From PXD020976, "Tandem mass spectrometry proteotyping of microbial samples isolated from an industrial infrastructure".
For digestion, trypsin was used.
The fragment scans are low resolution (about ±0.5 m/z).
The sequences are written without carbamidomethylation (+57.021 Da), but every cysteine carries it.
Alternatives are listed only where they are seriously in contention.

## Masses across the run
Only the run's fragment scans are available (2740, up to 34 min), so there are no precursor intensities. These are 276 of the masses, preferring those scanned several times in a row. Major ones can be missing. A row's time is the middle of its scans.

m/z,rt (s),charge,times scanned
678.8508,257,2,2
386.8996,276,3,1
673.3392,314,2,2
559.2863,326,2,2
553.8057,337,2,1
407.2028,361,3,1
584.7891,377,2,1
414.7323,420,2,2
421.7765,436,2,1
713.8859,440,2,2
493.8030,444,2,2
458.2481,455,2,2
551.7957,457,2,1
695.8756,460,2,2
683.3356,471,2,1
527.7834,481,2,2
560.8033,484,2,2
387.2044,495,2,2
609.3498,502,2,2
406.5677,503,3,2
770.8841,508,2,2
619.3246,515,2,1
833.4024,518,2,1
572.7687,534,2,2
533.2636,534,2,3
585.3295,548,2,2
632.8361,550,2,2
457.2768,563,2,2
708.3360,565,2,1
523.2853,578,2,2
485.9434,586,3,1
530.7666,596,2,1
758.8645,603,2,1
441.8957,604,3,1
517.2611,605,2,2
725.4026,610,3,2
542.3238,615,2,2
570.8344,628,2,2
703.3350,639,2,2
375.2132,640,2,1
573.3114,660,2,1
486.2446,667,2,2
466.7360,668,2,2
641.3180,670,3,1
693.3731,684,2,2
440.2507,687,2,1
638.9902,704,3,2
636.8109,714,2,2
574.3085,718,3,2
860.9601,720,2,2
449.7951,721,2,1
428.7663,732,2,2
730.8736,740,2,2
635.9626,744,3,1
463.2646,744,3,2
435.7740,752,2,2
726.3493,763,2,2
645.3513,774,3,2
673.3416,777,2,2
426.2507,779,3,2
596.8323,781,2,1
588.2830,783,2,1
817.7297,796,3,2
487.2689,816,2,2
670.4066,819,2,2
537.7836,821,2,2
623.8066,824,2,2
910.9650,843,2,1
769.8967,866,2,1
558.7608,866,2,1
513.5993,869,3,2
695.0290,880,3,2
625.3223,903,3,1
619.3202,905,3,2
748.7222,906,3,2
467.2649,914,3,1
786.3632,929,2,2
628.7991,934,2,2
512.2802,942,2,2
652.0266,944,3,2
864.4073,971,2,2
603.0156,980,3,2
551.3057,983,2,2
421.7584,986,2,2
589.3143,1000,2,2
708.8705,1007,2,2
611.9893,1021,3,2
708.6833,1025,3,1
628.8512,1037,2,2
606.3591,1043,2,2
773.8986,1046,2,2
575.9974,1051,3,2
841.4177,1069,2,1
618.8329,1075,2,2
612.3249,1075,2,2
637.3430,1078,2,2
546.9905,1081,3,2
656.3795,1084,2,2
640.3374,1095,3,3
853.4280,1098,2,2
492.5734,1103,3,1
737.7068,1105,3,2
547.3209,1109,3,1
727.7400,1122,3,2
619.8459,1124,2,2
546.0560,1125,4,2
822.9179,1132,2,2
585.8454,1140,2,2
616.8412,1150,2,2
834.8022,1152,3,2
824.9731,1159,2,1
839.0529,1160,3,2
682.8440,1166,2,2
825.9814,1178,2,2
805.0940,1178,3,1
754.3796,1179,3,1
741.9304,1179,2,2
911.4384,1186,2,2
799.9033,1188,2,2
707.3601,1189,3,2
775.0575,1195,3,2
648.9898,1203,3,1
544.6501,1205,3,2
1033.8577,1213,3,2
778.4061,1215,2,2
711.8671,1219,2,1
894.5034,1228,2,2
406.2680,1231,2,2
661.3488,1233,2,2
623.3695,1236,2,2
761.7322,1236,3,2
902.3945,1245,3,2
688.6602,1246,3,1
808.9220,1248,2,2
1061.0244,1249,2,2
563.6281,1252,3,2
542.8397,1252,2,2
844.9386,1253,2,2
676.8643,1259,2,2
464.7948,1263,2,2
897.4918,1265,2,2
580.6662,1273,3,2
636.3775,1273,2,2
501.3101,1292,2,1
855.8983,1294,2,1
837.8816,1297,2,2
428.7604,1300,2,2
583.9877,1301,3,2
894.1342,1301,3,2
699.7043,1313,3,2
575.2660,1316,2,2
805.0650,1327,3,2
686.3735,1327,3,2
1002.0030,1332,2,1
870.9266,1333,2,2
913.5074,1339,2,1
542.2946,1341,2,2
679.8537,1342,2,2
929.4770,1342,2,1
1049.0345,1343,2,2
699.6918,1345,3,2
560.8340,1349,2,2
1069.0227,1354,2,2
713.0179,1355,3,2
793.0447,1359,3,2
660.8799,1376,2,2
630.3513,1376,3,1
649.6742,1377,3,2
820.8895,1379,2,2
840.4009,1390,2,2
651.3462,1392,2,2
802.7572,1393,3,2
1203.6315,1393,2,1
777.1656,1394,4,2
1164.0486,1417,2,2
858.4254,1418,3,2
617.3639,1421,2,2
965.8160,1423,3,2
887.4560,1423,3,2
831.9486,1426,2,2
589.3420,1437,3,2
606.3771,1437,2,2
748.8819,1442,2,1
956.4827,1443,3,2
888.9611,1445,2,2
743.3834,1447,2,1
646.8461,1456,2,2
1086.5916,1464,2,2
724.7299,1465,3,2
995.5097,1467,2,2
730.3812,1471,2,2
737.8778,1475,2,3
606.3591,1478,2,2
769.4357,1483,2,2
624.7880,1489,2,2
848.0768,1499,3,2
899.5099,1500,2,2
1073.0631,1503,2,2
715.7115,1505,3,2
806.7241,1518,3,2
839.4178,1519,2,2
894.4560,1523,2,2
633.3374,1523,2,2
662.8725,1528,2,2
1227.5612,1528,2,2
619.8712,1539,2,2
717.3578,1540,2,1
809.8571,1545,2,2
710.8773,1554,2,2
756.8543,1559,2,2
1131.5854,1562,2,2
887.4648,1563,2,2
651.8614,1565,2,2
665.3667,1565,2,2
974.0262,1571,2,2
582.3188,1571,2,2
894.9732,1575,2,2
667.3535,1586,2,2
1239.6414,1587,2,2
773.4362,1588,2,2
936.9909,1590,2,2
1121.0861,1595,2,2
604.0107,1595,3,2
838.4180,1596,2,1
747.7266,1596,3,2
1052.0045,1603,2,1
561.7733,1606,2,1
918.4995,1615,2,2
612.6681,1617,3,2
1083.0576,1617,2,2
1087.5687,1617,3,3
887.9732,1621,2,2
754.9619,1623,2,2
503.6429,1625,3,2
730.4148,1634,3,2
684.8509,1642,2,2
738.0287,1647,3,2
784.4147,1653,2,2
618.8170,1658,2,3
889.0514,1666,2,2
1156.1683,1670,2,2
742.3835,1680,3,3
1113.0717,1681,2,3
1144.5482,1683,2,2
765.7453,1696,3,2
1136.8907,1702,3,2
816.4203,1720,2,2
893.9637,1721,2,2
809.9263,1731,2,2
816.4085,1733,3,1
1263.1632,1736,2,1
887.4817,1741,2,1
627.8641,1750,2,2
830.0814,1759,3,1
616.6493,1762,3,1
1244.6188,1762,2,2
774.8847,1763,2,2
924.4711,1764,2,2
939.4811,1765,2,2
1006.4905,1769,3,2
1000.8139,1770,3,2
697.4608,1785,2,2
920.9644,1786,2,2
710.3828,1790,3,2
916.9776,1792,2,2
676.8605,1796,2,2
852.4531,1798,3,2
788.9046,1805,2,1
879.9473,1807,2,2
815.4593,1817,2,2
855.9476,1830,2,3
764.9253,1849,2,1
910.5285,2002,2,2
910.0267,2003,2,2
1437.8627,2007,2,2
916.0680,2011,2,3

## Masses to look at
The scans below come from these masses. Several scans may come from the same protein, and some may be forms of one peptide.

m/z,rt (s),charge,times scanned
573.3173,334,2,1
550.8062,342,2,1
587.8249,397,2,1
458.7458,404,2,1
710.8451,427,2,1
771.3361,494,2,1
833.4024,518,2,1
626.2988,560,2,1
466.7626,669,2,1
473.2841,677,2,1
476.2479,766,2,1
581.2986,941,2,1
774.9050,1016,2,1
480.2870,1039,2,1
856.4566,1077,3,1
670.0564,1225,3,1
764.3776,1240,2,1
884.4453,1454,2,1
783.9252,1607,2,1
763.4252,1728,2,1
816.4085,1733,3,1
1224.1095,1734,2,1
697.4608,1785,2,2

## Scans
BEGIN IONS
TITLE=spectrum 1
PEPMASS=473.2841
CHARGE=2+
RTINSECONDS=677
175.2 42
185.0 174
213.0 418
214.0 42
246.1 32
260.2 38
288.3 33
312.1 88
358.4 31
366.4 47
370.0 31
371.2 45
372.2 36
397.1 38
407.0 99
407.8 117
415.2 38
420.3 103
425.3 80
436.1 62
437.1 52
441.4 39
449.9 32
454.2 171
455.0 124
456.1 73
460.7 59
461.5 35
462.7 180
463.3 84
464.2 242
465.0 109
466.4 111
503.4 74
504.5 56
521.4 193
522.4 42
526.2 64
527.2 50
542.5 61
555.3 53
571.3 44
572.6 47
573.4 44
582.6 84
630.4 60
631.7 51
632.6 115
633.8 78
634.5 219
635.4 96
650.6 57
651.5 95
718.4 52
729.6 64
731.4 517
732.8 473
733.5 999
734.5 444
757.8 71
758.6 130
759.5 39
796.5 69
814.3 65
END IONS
Peak labels: y4 420.3, y5 +T 521.4, y6 +L 634.5, y7 +V 733.5, b2 +VI 213.0, b3 +V 312.1, b4 +L 425.3, y5-H2O 503.4, a2 185.0, p-H2O 2+ 464.2, y5 13C 522.4, y6 13C 635.4, y7 13C 734.5
Putative peptide: VIVLTGSEK
How sure: low, 50%
Protein: Probable enoyl-CoA hydratase, mitochondrial (LEL_04601, A0A162KNZ1, Akanthomyces lecanii), if the peptide is right

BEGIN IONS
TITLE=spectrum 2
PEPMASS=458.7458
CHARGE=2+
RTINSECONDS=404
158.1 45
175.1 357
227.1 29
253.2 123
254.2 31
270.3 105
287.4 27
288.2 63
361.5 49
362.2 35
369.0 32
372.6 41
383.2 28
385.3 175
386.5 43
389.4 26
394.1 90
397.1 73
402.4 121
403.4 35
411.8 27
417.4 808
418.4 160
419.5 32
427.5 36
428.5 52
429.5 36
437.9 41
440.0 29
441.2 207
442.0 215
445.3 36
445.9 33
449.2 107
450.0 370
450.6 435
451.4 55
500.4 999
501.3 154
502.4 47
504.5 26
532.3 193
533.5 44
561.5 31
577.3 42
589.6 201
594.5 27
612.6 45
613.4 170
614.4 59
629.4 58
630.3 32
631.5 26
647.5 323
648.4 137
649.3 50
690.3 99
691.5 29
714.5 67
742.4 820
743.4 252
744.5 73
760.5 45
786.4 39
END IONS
Peak labels: y1 +R 175.1, y2 +L 288.2, y3 +P 385.3, y6 +PM[+15.9949]M 760.5, b4 532.3, b5 +P 629.4, b6 +L 742.4, y2-H2O 270.3, b3-H2O 383.2, p-H2O 2+ 450.0, y3 13C 386.5, b4 13C 533.5, b6 13C 743.4
Putative peptide: RPM[+15.9949]MPLR
How sure: medium, 65%
Competing matches: RPMM[+15.9949]PLR, very low, 10%
The site of the modification is ambiguous.
Protein: Sensor protein (cusS_1, A0ABN9HXU6, Ralstonia pickettii), if the peptide is right

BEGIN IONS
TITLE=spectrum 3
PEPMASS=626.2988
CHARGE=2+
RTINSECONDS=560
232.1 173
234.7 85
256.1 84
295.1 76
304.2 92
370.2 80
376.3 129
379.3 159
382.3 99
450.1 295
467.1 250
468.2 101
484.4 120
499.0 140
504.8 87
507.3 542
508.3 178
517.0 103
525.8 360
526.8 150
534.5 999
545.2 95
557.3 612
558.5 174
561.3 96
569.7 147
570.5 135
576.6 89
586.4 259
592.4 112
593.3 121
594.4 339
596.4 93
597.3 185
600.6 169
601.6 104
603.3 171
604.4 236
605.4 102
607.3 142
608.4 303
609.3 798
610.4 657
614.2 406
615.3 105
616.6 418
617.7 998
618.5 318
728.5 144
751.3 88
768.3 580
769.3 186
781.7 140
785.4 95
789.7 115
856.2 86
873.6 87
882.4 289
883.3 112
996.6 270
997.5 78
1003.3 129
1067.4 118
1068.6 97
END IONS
Peak labels: y2 +GR 232.1, y3 +M[+15.9949] 379.3, y4 +A 450.1, y5 +G 507.3, y7 +FN 768.3, y8 +N 882.4, y9 +N 996.6, y9 2+ 499.0, y10 +A 1067.4, y10 2+ 534.5, y11 2+ +A 569.7, b3 +LAA 256.1, b4 +N 370.2, b5 +N 484.4, b9 873.6, y7-NH3 751.3, b8-NH3 785.4, p-H2O 2+ 617.7, y5 13C 508.3, y7 13C 769.3, y8 13C 883.3, y9 13C 997.5, y10 13C 1068.6
Putative peptide: LAANNFNGAM[+15.9949]GR
How sure: high, 99%
Protein: Succinyl-CoA:3-ketoacid-coenzyme A transferase (LEL_01392, A0A168KL61, Akanthomyces lecanii)

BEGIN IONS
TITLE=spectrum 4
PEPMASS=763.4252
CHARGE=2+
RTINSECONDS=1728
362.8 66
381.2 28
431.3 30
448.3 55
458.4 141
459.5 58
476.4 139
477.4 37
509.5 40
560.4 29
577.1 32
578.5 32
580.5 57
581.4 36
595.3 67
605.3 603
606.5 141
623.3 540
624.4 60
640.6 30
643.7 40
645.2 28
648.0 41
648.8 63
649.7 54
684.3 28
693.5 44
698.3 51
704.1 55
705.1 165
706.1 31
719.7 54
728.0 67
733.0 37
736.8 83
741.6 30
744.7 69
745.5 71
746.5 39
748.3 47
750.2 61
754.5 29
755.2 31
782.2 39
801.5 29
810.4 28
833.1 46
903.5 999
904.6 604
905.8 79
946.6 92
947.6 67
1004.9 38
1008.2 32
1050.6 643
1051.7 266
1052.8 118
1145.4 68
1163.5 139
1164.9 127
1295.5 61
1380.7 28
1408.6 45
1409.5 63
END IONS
Peak labels: y3 +SFK 381.2, y5 +AQ 580.5, y6 +L 693.5, y8 +PI 903.5, y9 +F 1050.6, y10 +L 1163.5, b5 476.4, b6 +F 623.3, b9 +PIL 946.6, b5-H2O 458.4, b6-H2O 605.3, a5 448.3, a6 595.3, p-H2O 2+ 754.5, b5-H2O 13C 459.5, b5 13C 477.4, b6-H2O 13C 606.5, b6 13C 624.4, y8 13C 904.6, b9 13C 947.6, y9 13C 1051.7
Putative peptide: TGGFLFPILAQSFK
How sure: high, 99%
Protein: ATP-dependent RNA helicase DED1 (LEL_07596, A0A162KIZ3, Akanthomyces lecanii)

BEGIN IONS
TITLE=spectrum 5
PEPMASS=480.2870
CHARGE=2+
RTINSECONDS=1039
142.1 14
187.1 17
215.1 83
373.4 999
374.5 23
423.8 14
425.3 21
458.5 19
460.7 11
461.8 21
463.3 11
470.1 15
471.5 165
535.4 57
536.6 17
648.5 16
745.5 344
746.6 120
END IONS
Peak labels: y5 535.4, y7 +PL 745.5, y7 2+ 373.4, b2 +IT 215.1, b4 +PL 425.3, p-H2O 2+ 471.5, y5 13C 536.6, y7 13C 746.6
Putative peptide: ITPLGGFVR
How sure: fairly high, 85%
Protein: Large ribosomal subunit protein uL3 (LEL_05868, A0A168G8W1, Akanthomyces lecanii)

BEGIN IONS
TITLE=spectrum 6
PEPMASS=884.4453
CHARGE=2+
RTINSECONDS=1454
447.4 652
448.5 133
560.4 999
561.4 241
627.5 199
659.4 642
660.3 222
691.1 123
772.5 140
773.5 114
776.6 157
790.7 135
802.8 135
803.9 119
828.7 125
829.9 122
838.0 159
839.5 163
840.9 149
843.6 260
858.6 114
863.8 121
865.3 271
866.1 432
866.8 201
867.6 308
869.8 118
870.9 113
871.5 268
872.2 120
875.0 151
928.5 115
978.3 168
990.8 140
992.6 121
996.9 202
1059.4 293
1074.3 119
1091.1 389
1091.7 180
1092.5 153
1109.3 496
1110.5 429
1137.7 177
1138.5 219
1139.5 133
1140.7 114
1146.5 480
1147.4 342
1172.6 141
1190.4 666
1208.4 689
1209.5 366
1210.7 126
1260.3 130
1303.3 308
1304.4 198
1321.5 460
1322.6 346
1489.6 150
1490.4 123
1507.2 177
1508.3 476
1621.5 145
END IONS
Peak labels: y3 +WNK 447.4, y4 +L 560.4, y5 +V 659.4, y6 +I 772.5, y7 +A 843.6, y9 +SE 1059.4, y10 +S 1146.5, b10 1109.3, b11 +V 1208.4, b12 +L 1321.5, b6-H2O 691.1, b9-H2O 978.3, b13-H2O 1489.6, y3 13C 448.5, y4 13C 561.4, y5 13C 660.3, b10 13C 1110.5, y10 13C 1147.4, b11 13C 1209.5, b12 13C 1322.6, b13-H2O 13C 1490.4
Putative peptide: EYTDLSSEAIVLWNK
How sure: high, 99%
Protein: FAD dependent oxidoreductase (LEL_03821, A0A168JEI7, Akanthomyces lecanii)

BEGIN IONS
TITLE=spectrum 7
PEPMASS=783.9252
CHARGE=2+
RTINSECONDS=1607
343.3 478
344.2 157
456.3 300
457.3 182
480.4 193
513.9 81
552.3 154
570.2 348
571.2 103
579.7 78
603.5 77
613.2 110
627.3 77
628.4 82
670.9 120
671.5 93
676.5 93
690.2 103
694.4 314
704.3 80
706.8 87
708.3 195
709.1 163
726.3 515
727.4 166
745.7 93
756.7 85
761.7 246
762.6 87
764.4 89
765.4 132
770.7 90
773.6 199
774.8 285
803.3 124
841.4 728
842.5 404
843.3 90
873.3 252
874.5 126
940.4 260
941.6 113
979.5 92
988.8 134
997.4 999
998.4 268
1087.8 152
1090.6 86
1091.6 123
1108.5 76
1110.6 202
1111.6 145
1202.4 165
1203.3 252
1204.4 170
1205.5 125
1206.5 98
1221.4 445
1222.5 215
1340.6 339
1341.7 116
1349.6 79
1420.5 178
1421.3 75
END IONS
Peak labels: y4 480.4, y6 +DV 694.4, y7 +F 841.4, y8 +V 940.4, y9 +G 997.4, y10 +L 1110.6, y12 +TE 1340.6, y12 2+ 670.9, b5 570.2, b6 +G 627.3, b7 +V 726.3, b8 +F 873.3, b11 +DVD 1202.4, b12 +F 1349.6, b13 +A 1420.5, y9-H2O 979.5, b5-H2O 552.3, b7-H2O 708.3, p-H2O 2+ 774.8, b5 13C 571.2, b7 13C 727.4, y7 13C 842.5, b8 13C 874.5, y9 13C 998.4, y10 13C 1111.6, y12 13C 1341.7
Putative peptide: IITELGVFDVDFAK
How sure: high, 99%
Protein: Succinyl-CoA:3-ketoacid-coenzyme A transferase (LEL_01392, A0A168KL61, Akanthomyces lecanii)

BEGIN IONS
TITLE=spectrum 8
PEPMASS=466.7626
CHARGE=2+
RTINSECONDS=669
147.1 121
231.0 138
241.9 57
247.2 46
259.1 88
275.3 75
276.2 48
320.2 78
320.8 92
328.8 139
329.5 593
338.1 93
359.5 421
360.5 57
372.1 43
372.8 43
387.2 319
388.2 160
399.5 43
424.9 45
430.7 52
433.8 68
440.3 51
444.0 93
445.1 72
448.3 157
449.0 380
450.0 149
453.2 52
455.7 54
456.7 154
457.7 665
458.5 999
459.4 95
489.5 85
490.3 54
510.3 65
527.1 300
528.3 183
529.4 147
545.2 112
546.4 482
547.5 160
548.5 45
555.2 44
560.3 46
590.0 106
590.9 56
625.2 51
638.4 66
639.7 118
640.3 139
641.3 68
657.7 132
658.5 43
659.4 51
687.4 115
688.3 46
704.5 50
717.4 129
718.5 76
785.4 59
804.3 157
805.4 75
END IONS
Peak labels: y1 +K 147.1, y2 +K 275.3, y3 +L 388.2, y5 +GT 546.4, b2 +[-17.0265]-QF 259.1, b3 +Q 387.2, b5 +GT 545.2, b6-H2O 640.3, a2 231.0, p-H2O 2+ 457.7, y5 13C 547.5
Putative peptide: [-17.0265]-QFQGTLKK
How sure: high, 98%
Protein: Large ribosomal subunit protein uL3 (LEL_05868, A0A168G8W1, Akanthomyces lecanii)

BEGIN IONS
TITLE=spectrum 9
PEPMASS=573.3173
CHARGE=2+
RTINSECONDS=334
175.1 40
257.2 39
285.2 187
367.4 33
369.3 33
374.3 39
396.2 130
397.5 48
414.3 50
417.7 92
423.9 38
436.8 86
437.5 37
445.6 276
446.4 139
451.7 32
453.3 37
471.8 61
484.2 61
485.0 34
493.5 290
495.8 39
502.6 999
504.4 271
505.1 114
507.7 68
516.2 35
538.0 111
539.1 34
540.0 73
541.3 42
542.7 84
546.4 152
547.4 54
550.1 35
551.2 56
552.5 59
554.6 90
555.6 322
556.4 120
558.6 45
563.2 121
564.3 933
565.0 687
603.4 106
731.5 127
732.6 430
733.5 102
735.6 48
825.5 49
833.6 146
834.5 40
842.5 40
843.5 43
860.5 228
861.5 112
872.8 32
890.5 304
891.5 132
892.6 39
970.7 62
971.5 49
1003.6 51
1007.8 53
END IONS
Peak labels: y1 +R 175.1, y3 +AK 374.3, y5 +TA 546.4, y7 +GE 732.6, y8 +T 833.6, y8 2+ 417.7, y9 +G 890.5, y10 +L 1003.6, y10 2+ 502.6, y11 2+ +A 538.0, b5 414.3, b10 843.5, y10-H2O 2+ 493.5, b5-H2O 396.2, b6-H2O 453.3, b10-H2O 825.5, a4 or y2-H2O 285.2, y4 or y9 2+ 445.6, p-H2O 2+ 564.3, y5 13C 547.4, y7 13C 733.5, y8 13C 834.5, y9 13C 891.5
Putative peptide: AALGTGETAAKR
How sure: high, 99%
Protein: Succinyl-CoA:3-ketoacid-coenzyme A transferase (LEL_01392, A0A168KL61, Akanthomyces lecanii)

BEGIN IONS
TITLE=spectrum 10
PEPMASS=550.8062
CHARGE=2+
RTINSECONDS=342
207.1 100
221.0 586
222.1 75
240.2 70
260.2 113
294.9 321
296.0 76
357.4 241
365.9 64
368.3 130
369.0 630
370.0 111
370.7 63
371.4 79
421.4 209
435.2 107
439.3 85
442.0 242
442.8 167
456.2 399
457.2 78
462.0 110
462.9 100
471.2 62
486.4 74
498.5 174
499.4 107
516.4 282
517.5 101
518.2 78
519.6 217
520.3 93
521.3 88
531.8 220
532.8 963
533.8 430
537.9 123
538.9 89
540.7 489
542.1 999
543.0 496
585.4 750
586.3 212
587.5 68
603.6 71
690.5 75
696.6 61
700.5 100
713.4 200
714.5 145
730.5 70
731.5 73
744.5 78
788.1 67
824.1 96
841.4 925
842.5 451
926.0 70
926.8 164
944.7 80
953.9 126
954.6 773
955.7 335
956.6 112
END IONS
Peak labels: y2 +IK 260.2, y4 +QQ 516.4, y6 +VE 744.5, y8 +AE 944.7, b3 +RAE 357.4, b4 +V 456.2, b5 +E 585.4, b6 +Q 713.4, b7 +Q 841.4, b7 2+ 421.4, b8 +I 954.6, y3-NH3 371.4, b4-NH3 439.3, p-H2O 2+ 542.1, b4 13C 457.2, y4 13C 517.5, b5 13C 586.3, b7 13C 842.5, b8 13C 955.7
Putative peptide: RAEVEQQIK
How sure: high, 99%
Protein: Eukaryotic translation initiation factor 3 subunit A (TIF32, A0A162K5T7, Akanthomyces lecanii)

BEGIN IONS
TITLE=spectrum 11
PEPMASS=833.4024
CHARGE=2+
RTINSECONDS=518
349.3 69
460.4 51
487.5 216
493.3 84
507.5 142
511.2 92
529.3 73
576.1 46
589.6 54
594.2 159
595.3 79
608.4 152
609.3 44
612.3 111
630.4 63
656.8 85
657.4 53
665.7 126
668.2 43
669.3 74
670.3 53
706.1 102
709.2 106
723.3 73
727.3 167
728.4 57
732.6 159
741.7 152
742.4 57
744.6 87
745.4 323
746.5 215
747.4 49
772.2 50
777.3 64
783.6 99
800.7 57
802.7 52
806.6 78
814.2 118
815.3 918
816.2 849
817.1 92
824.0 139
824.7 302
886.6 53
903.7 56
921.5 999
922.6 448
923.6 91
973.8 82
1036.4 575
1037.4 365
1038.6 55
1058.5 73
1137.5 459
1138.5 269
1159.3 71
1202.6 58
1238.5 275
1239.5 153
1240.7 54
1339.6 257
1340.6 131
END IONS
Peak labels: y3 +SSR 349.3, y5 +SA 507.5, y6 +T 608.4, y7 +D 723.3, y9 +PT 921.5, y10 +D 1036.4, y11 +T 1137.5, y12 +T 1238.5, y13 +T 1339.6, y14 2+ +A 706.1, y15 2+ +A 741.7, b6 529.3, b7 +T 630.4, b8 +D 745.4, b11 +PTD 1058.5, y8-H2O 806.6, b6-H2O 511.2, b7-H2O 612.3, b8-H2O 727.3, p-H2O 2+ 824.7, y6 13C 609.3, b8-H2O 13C 728.4, y9 13C 922.6, y10 13C 1037.4, y11 13C 1138.5, y12 13C 1239.5, y13 13C 1340.6
Putative peptide: IAAATTTDPTDTSASSR
How sure: high, 99%
Protein: NAD(P)-binding domain protein (LEL_07586, A0A162KIY7, Akanthomyces lecanii)

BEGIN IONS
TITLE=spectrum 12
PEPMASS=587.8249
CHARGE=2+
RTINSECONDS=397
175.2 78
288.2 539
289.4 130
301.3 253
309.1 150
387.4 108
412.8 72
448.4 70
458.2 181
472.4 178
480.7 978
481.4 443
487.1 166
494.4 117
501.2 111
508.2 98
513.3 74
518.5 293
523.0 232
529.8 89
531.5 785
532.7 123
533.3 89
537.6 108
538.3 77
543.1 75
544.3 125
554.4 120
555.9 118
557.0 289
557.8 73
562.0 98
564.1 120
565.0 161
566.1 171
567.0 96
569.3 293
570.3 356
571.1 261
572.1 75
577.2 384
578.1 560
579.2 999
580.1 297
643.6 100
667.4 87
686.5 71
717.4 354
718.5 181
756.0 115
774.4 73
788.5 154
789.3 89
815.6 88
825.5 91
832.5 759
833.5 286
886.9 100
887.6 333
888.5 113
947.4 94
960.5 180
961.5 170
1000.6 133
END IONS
Peak labels: y1 +R 175.2, y2 +I 288.2, y6 717.4, y7 +D 832.5, y8 +K 960.5, y8 2+ 480.7, y9 2+ +T 531.5, b4 458.2, b8 887.6, b9 +I 1000.6, b5-NH3 569.3, p-H2O 2+ 579.2, y6 13C 718.5, y7 13C 833.5, b8 13C 888.5
Putative peptide: ITKDQATEIR
How sure: fairly high, 95%
Protein: NAD(P)-binding domain protein (LEL_07586, A0A162KIY7, Akanthomyces lecanii)

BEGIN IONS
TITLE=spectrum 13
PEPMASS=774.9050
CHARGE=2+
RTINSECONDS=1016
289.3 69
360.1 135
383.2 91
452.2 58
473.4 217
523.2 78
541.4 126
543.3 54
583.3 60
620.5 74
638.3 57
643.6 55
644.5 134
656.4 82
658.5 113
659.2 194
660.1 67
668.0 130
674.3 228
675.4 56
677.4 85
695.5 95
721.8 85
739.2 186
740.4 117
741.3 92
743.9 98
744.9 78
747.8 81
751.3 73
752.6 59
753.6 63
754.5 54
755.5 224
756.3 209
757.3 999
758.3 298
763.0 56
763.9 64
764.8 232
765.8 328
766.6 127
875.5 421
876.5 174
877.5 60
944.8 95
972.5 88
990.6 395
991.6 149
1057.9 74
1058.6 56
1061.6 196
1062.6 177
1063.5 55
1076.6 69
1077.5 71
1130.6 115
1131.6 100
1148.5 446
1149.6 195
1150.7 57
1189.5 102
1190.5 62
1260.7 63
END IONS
Peak labels: y2 +NR 289.3, y3 +A 360.1, y4 +L 473.4, y5 +F 620.5, y6 +G 677.4, y8 +TP 875.5, y9 +D 990.6, y10 +A 1061.6, y11 +S 1148.5, y13 2+ +SV 668.0, b7 674.3, b11 1076.6, b12 +L 1189.5, b13 +A 1260.7, y9-H2O 972.5, y11-H2O 1130.6, b4-H2O 383.2, b6-H2O 541.4, b7-H2O 656.4, b8-H2O 757.3, b11-H2O 1058.6, p-H2O 2+ 765.8, b7 13C 675.4, b8-H2O 13C 758.3, y8 13C 876.5, y9 13C 991.6, y11-H2O 13C 1131.6, y11 13C 1149.6, b12 13C 1190.5
Putative peptide: ITSVSADTPGFLANR
How sure: high, 99%
Protein: NAD(P)-binding domain protein (LEL_07586, A0A162KIY7, Akanthomyces lecanii)

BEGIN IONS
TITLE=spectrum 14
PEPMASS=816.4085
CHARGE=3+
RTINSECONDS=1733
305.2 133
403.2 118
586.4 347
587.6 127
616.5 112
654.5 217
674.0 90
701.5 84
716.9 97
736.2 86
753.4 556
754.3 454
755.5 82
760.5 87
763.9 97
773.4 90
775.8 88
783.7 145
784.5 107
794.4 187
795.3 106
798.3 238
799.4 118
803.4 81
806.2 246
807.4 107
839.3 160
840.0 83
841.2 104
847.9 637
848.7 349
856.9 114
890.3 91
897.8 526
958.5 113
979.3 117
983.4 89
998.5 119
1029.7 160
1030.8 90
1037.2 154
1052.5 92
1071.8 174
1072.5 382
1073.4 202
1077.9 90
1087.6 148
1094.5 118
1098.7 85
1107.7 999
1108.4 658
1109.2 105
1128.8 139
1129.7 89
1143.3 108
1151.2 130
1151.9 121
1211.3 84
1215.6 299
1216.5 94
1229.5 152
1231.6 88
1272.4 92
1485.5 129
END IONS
Peak labels: y3 +ASK 305.2, y6 +PLA 586.4, y7 +D 701.5, y15 2+ 783.7, y16 2+ +E 847.9, y17 2+ +V 897.8, b7 654.5, b8 +V 753.4, b12 1215.6, b21 2+ 1072.5, b22 2+ +A 1107.7, b23 2+ +S 1151.2, b22-H2O 2+ 1098.7, b12 13C 1216.5
Putative peptide: SGIDPALVEDFAFGNVNDPLAASK
How sure: fairly high, 90%
Protein: 3-ketoacyl-CoA thiolase (LEL_05214, A0A168HWV9, Akanthomyces lecanii)

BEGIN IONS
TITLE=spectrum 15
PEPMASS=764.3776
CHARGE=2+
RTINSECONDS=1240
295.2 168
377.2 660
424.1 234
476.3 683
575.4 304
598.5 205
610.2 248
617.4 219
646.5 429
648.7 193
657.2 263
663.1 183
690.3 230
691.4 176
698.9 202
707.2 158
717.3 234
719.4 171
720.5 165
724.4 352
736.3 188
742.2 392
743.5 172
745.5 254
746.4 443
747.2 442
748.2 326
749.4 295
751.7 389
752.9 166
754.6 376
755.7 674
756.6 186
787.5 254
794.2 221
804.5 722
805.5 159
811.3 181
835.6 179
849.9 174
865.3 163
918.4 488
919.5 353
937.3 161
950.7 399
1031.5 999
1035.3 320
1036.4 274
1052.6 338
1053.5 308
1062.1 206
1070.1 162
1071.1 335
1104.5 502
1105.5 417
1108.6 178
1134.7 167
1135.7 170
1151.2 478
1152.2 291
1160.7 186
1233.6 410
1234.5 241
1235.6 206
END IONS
Peak labels: y3 +TEK 377.2, y4 +V 476.3, y5 +V 575.4, y6 +A 646.5, y8 +SA 804.5, y9 +N 918.4, y10 +W 1104.5, y11 +E 1233.6, y11 2+ 617.4, b2 +FF 295.2, b3 +E 424.1, b4 +W 610.2, b5 +N 724.4, b6 +S 811.3, b9 +AAV 1052.6, y8-NH3 787.5, b7-NH3 865.3, p-H2O 2+ 755.7, y8 13C 805.5, y9 13C 919.5, y10 13C 1105.5, y11 13C 1234.5
Putative peptide: FFEWNSAAVVTEK
How sure: high, 99%
Protein: Cystathionine beta-synthase (LEL_09028, A0A168CU38, Akanthomyces lecanii)

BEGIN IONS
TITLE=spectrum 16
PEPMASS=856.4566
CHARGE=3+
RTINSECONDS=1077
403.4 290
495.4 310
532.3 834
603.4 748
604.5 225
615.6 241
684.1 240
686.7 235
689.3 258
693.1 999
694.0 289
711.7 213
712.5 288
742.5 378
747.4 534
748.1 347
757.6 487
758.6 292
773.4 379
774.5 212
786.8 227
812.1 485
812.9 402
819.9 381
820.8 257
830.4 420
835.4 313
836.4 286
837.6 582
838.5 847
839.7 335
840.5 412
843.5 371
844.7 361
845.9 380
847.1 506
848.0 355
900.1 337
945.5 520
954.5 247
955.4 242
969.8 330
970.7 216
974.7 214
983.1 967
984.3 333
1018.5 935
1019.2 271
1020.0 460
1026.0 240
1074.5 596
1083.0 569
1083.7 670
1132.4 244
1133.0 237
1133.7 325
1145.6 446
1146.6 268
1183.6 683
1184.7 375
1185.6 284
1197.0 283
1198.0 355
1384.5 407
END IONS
Peak labels: no ion series assigned
Putative peptide: unidentified

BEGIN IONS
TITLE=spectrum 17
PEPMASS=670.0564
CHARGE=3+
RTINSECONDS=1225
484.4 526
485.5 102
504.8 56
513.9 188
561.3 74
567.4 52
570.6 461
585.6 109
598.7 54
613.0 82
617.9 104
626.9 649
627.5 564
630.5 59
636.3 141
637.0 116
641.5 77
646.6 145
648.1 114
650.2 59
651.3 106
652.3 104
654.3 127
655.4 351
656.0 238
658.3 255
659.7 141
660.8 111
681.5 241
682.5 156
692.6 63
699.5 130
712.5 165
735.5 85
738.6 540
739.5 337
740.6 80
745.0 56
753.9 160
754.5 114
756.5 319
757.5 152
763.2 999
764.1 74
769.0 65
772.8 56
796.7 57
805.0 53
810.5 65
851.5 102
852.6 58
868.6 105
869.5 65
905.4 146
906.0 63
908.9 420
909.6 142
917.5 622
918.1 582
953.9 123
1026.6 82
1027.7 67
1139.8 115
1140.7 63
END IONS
Peak labels: y4 484.4, y5 +T 585.6, y6 +N 699.5, y7 +G 756.5, b10 1026.6, b10 2+ 513.9, b11 +L 1139.8, b11 2+ 570.6, b12 2+ +I 626.9, b13 2+ +G 655.4, b14 2+ +N 712.5, b15 2+ +T 763.2, b18 2+ +PLV 917.5, y5-H2O 567.4, y6-H2O 681.5, y8-H2O 851.5, b10-H2O 2+ 504.8, b11-H2O 2+ 561.3, b12-H2O 2+ 617.9, y4 13C 485.5, y7 13C 757.5, b10 13C 1027.7, b11 13C 1140.7
Putative peptide: RPATVLSATELIGNTPLVR
How sure: fairly high, 90%
Protein: Cystathionine beta-synthase (LEL_09028, A0A168CU38, Akanthomyces lecanii)

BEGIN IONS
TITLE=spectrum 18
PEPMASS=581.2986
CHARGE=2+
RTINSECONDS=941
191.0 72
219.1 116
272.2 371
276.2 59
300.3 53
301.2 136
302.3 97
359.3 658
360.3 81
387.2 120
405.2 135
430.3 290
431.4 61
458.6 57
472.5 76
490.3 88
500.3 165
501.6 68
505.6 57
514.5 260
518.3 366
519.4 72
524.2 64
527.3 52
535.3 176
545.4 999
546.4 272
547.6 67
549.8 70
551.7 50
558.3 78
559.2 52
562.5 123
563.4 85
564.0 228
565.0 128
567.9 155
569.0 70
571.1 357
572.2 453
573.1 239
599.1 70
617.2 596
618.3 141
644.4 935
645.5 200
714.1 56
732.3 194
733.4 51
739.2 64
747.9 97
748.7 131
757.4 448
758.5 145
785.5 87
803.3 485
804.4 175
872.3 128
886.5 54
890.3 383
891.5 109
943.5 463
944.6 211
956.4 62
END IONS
Peak labels: y2 +PR 272.2, y3 +S 359.3, y4 +A 430.3, y5 +D 545.4, y6 +V 644.4, y7 +L 757.4, y8 +E 886.5, y9 +G 943.5, y9 2+ 472.5, b2 +AF 219.1, b3 +G 276.2, b4 +E 405.2, b5 +L 518.3, b6 +V 617.2, b7 +D 732.3, b8 +A 803.3, b9 +S 890.3, y5-H2O 527.3, b4-H2O 387.2, b5-H2O 500.3, b8-H2O 785.5, b9-H2O 872.3, a2 191.0, p-H2O 2+ 572.2, y3 13C 360.3, y4 13C 431.4, b5 13C 519.4, y5 13C 546.4, b6 13C 618.3, y6 13C 645.5, b7 13C 733.4, y7 13C 758.5, b8 13C 804.4, b9 13C 891.5, y9 13C 944.6
Putative peptide: AFGELVDASPR
How sure: high, 99%
Protein: Dipeptidyl peptidase 3 (LEL_01688, A0A168KTS5, Akanthomyces lecanii)

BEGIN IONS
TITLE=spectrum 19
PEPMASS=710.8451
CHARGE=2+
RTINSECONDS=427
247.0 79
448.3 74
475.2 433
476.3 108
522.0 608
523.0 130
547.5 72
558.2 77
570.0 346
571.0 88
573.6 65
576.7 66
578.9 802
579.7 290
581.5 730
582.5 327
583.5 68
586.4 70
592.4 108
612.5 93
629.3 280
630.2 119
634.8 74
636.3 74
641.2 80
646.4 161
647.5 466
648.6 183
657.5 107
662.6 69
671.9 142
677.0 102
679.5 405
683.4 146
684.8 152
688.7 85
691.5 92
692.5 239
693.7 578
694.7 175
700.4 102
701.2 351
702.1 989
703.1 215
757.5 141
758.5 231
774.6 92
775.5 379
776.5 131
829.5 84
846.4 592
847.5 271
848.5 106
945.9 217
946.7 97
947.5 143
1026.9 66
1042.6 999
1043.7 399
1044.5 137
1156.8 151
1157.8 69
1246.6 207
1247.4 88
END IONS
Peak labels: y4 475.2, y6 +GD 647.5, y7 +Q 775.5, y8 +A 846.4, y10 +PV 1042.6, y10 2+ 522.0, y11 +N 1156.8, y11 2+ 578.9, b6 646.4, b7 +Q 774.6, b12 1246.6, y8-NH3 829.5, b2-H2O 247.0, b5-NH3 558.2, a4 448.3, a5 547.5, b7-NH3 or y7-H2O 757.5, p-H2O 2+ 702.1, y6 13C 648.6, y7 13C 776.5, y8 13C 847.5, y10 13C 1043.7, y11 13C 1157.8
Putative peptide: YTNPVAQGDGKDR
How sure: high, 99%
Protein: FAD dependent oxidoreductase (LEL_03821, A0A168JEI7, Akanthomyces lecanii)

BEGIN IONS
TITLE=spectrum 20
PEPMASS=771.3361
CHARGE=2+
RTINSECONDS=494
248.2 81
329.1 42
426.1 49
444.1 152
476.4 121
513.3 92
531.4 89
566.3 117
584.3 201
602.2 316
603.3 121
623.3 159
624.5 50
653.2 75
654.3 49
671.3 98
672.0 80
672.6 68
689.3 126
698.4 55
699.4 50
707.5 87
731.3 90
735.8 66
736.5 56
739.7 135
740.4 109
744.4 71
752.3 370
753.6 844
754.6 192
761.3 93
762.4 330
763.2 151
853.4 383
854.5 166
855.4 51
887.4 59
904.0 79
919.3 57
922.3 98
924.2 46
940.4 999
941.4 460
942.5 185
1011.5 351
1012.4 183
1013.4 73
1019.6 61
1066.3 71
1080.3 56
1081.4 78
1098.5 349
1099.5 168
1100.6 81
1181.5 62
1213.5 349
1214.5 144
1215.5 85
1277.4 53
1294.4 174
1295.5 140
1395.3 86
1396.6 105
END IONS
Peak labels: y2 +TK 248.2, y4 +DI 476.4, y5 +M[+15.9949] 623.3, y6 +E 752.3, y7 +T 853.4, y8 +S 940.4, y9 +A 1011.5, y10 +S 1098.5, y11 +D 1213.5, y12 2+ +E 672.0, y13 2+ +A 707.5, y14 2+ +G 735.8, b4 329.1, b5 +D 444.1, b6 +S 531.4, b7 +A 602.2, b8 +S 689.3, b10 +TE 919.3, b11 +M[+15.9949] 1066.3, b12 +D 1181.5, y10-NH3 1081.4, y13-NH3 1396.6, b5-H2O 426.1, b6-H2O 513.3, b7-H2O 584.3, b8-H2O 671.3, p-H2O 2+ 762.4, b7 13C 603.3, y5 13C 624.5, y7 13C 854.5, y8 13C 941.4, y9 13C 1012.4, y10 13C 1099.5, y11 13C 1214.5
Putative peptide: AGAEDSASTEM[+15.9949]DITK
How sure: high, 99%
Protein: Large ribosomal subunit protein uL3 (LEL_05868, A0A168G8W1, Akanthomyces lecanii)

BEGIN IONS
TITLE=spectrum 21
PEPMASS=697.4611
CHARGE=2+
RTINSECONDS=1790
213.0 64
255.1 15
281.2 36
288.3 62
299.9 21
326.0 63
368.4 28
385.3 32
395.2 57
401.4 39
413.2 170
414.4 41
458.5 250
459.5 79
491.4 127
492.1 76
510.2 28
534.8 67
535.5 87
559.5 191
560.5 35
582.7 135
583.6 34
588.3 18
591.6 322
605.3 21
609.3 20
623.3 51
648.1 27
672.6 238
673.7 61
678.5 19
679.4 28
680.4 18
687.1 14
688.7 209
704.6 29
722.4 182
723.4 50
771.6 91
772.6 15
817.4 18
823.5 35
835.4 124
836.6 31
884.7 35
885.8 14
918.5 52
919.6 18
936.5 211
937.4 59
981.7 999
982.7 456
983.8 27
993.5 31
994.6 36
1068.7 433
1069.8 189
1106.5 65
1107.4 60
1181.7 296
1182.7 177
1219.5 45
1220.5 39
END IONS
Peak labels: no ion series assigned
Putative peptide: not identified

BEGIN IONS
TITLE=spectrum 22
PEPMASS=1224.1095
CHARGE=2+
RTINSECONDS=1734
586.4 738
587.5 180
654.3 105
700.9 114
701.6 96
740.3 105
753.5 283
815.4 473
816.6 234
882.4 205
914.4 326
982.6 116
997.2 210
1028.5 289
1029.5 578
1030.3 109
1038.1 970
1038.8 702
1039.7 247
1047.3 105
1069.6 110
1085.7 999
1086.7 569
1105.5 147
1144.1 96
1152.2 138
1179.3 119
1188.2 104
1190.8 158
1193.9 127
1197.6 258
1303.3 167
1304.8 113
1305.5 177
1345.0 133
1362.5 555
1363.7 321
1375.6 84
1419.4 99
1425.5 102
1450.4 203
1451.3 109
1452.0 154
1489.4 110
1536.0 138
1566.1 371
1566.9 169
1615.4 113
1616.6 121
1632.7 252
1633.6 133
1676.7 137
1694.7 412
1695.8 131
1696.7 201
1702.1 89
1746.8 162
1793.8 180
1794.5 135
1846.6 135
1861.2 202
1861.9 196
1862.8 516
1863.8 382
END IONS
Same neutral mass as scan 14, in a different charge state and at about the same time. Recurring here: that scan's b7, b8 and y6.
Peak labels: y6 586.4, y8 +ND 815.4, y9 +V 914.4, y10 +N 1028.5, y11 +G 1085.7, y15 1566.1, y16 +E 1694.7, y17 +V 1793.8, y20 2+ +PAL 1038.1, y22 2+ +ID 1152.2, b7 654.3, b8 +V 753.5, b9 +E 882.4, b10 +D 997.2, b13 +FAF 1362.5, b16 +GNV 1632.7, b17 +N 1746.8, b18 +D 1861.9, y16-H2O 1676.7, b12-H2O 1197.6, y6 13C 587.5, y11 13C 1086.7, y15 13C 1566.9, b16 13C 1633.6, y16 13C 1695.8
Putative peptide: SGIDPALVEDFAFGNVNDPLAASK
How sure: high, 99%
Protein: 3-ketoacyl-CoA thiolase (LEL_05214, A0A168HWV9, Akanthomyces lecanii)

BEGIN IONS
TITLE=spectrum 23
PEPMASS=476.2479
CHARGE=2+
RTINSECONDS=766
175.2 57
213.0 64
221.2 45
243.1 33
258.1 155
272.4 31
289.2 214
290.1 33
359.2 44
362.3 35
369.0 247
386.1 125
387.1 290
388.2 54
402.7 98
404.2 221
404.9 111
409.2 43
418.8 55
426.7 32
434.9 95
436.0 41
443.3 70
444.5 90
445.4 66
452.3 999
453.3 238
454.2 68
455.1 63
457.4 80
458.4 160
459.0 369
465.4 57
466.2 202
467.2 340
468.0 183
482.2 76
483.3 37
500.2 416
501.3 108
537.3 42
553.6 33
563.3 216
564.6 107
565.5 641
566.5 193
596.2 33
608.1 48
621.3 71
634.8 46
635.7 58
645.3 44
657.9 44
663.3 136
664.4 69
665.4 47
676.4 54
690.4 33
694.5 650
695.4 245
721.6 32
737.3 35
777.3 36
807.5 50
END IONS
Peak labels: y1 +R 175.2, y2 +N 289.2, y3 +Y 452.3, y4 +L 565.5, y5 +E 694.5, y6 +L 807.5, y6 2+ 404.2, b3 +SGL 258.1, b4 +E 387.1, b5 +L 500.2, b6 +Y 663.3, b7 +N 777.3, y5-H2O 676.4, b5-H2O 482.2, b6-H2O 645.3, p-H2O 2+ 467.2, b4 13C 388.2, y3 13C 453.3, b5 13C 501.3, y4 13C 566.5, b6 13C 664.4, y5 13C 695.4
Putative peptide: SGLELYNR
How sure: high, 99%
Protein: Dipeptidyl peptidase 3 (LEL_01688, A0A168KTS5, Akanthomyces lecanii)

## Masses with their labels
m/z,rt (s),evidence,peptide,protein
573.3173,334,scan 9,AALGTGETAAKR,Succinyl-CoA:3-ketoacid-coenzyme A transferase (A0A168KL61)
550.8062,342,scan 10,RAEVEQQIK,TIF32
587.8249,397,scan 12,ITKDQATEIR,NAD(P)-binding domain protein (A0A162KIY7)
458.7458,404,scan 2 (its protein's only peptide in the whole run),RPM[+15.9949]MPLR (uncertain),"Sensor protein (A0ABN9HXU6), if the peptide is right (rests on one peptide)"
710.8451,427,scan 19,YTNPVAQGDGKDR,FAD dependent oxidoreductase (A0A168JEI7)
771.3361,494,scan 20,AGAEDSASTEM[+15.9949]DITK,Large ribosomal subunit protein uL3 (A0A168G8W1)
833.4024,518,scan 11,IAAATTTDPTDTSASSR,NAD(P)-binding domain protein (A0A162KIY7)
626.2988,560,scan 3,LAANNFNGAM[+15.9949]GR,Succinyl-CoA:3-ketoacid-coenzyme A transferase (A0A168KL61)
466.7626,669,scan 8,[-17.0265]-QFQGTLKK,Large ribosomal subunit protein uL3 (A0A168G8W1)
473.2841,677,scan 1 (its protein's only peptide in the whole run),VIVLTGSEK (only a guess),"Probable enoyl-CoA hydratase, mitochondrial (A0A162KNZ1), if the peptide is right (rests on one peptide)"
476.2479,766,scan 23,SGLELYNR,Dipeptidyl peptidase 3 (A0A168KTS5)
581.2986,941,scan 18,AFGELVDASPR,Dipeptidyl peptidase 3 (A0A168KTS5)
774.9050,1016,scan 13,ITSVSADTPGFLANR,NAD(P)-binding domain protein (A0A162KIY7)
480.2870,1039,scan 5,ITPLGGFVR,Large ribosomal subunit protein uL3 (A0A168G8W1)
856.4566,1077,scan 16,no label,-
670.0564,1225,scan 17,RPATVLSATELIGNTPLVR,Cystathionine beta-synthase (A0A168CU38)
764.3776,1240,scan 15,FFEWNSAAVVTEK,Cystathionine beta-synthase (A0A168CU38)
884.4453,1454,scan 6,EYTDLSSEAIVLWNK,FAD dependent oxidoreductase (A0A168JEI7)
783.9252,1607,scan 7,IITELGVFDVDFAK,Succinyl-CoA:3-ketoacid-coenzyme A transferase (A0A168KL61)
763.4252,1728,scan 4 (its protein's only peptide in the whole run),TGGFLFPILAQSFK,ATP-dependent RNA helicase DED1 (A0A162KIZ3) (rests on one peptide)
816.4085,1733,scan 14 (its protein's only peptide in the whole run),SGIDPALVEDFAFGNVNDPLAASK,3-ketoacyl-CoA thiolase (A0A168HWV9) (rests on one peptide)
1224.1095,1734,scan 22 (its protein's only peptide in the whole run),SGIDPALVEDFAFGNVNDPLAASK,3-ketoacyl-CoA thiolase (A0A168HWV9) (rests on one peptide)
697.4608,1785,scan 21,no label,-

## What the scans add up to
- Scans 3, 7 and 9: 3 peptides of Succinyl-CoA:3-ketoacid-coenzyme A transferase (LEL_01392, A0A168KL61, Akanthomyces lecanii). These scans cover residues 220-231, 289-300 and 467-480 of its 514 residues.
- Scans 5, 8 and 20: 3 peptides of Large ribosomal subunit protein uL3 (LEL_05868, A0A168G8W1, Akanthomyces lecanii). These scans cover residues 289-303, 306-314 and 379-386 of its 392 residues.
- Scans 6 and 19: 2 peptides of FAD dependent oxidoreductase (LEL_03821, A0A168JEI7, Akanthomyces lecanii). These scans cover residues 70-84 and 318-330 of its 485 residues.
- Scans 11, 12 and 13: 3 peptides of NAD(P)-binding domain protein (LEL_07586, A0A162KIY7, Akanthomyces lecanii). These scans cover residues 88-97, 155-171 and 213-227 of its 318 residues.
- Scans 15 and 17: 2 peptides of Cystathionine beta-synthase (LEL_09028, A0A168CU38, Akanthomyces lecanii). These scans cover residues 11-29 and 477-489 of its 517 residues.
- Scans 18 and 23: 2 peptides of Dipeptidyl peptidase 3 (LEL_01688, A0A168KTS5, Akanthomyces lecanii). These scans cover residues 340-350 and 637-644 of its 706 residues.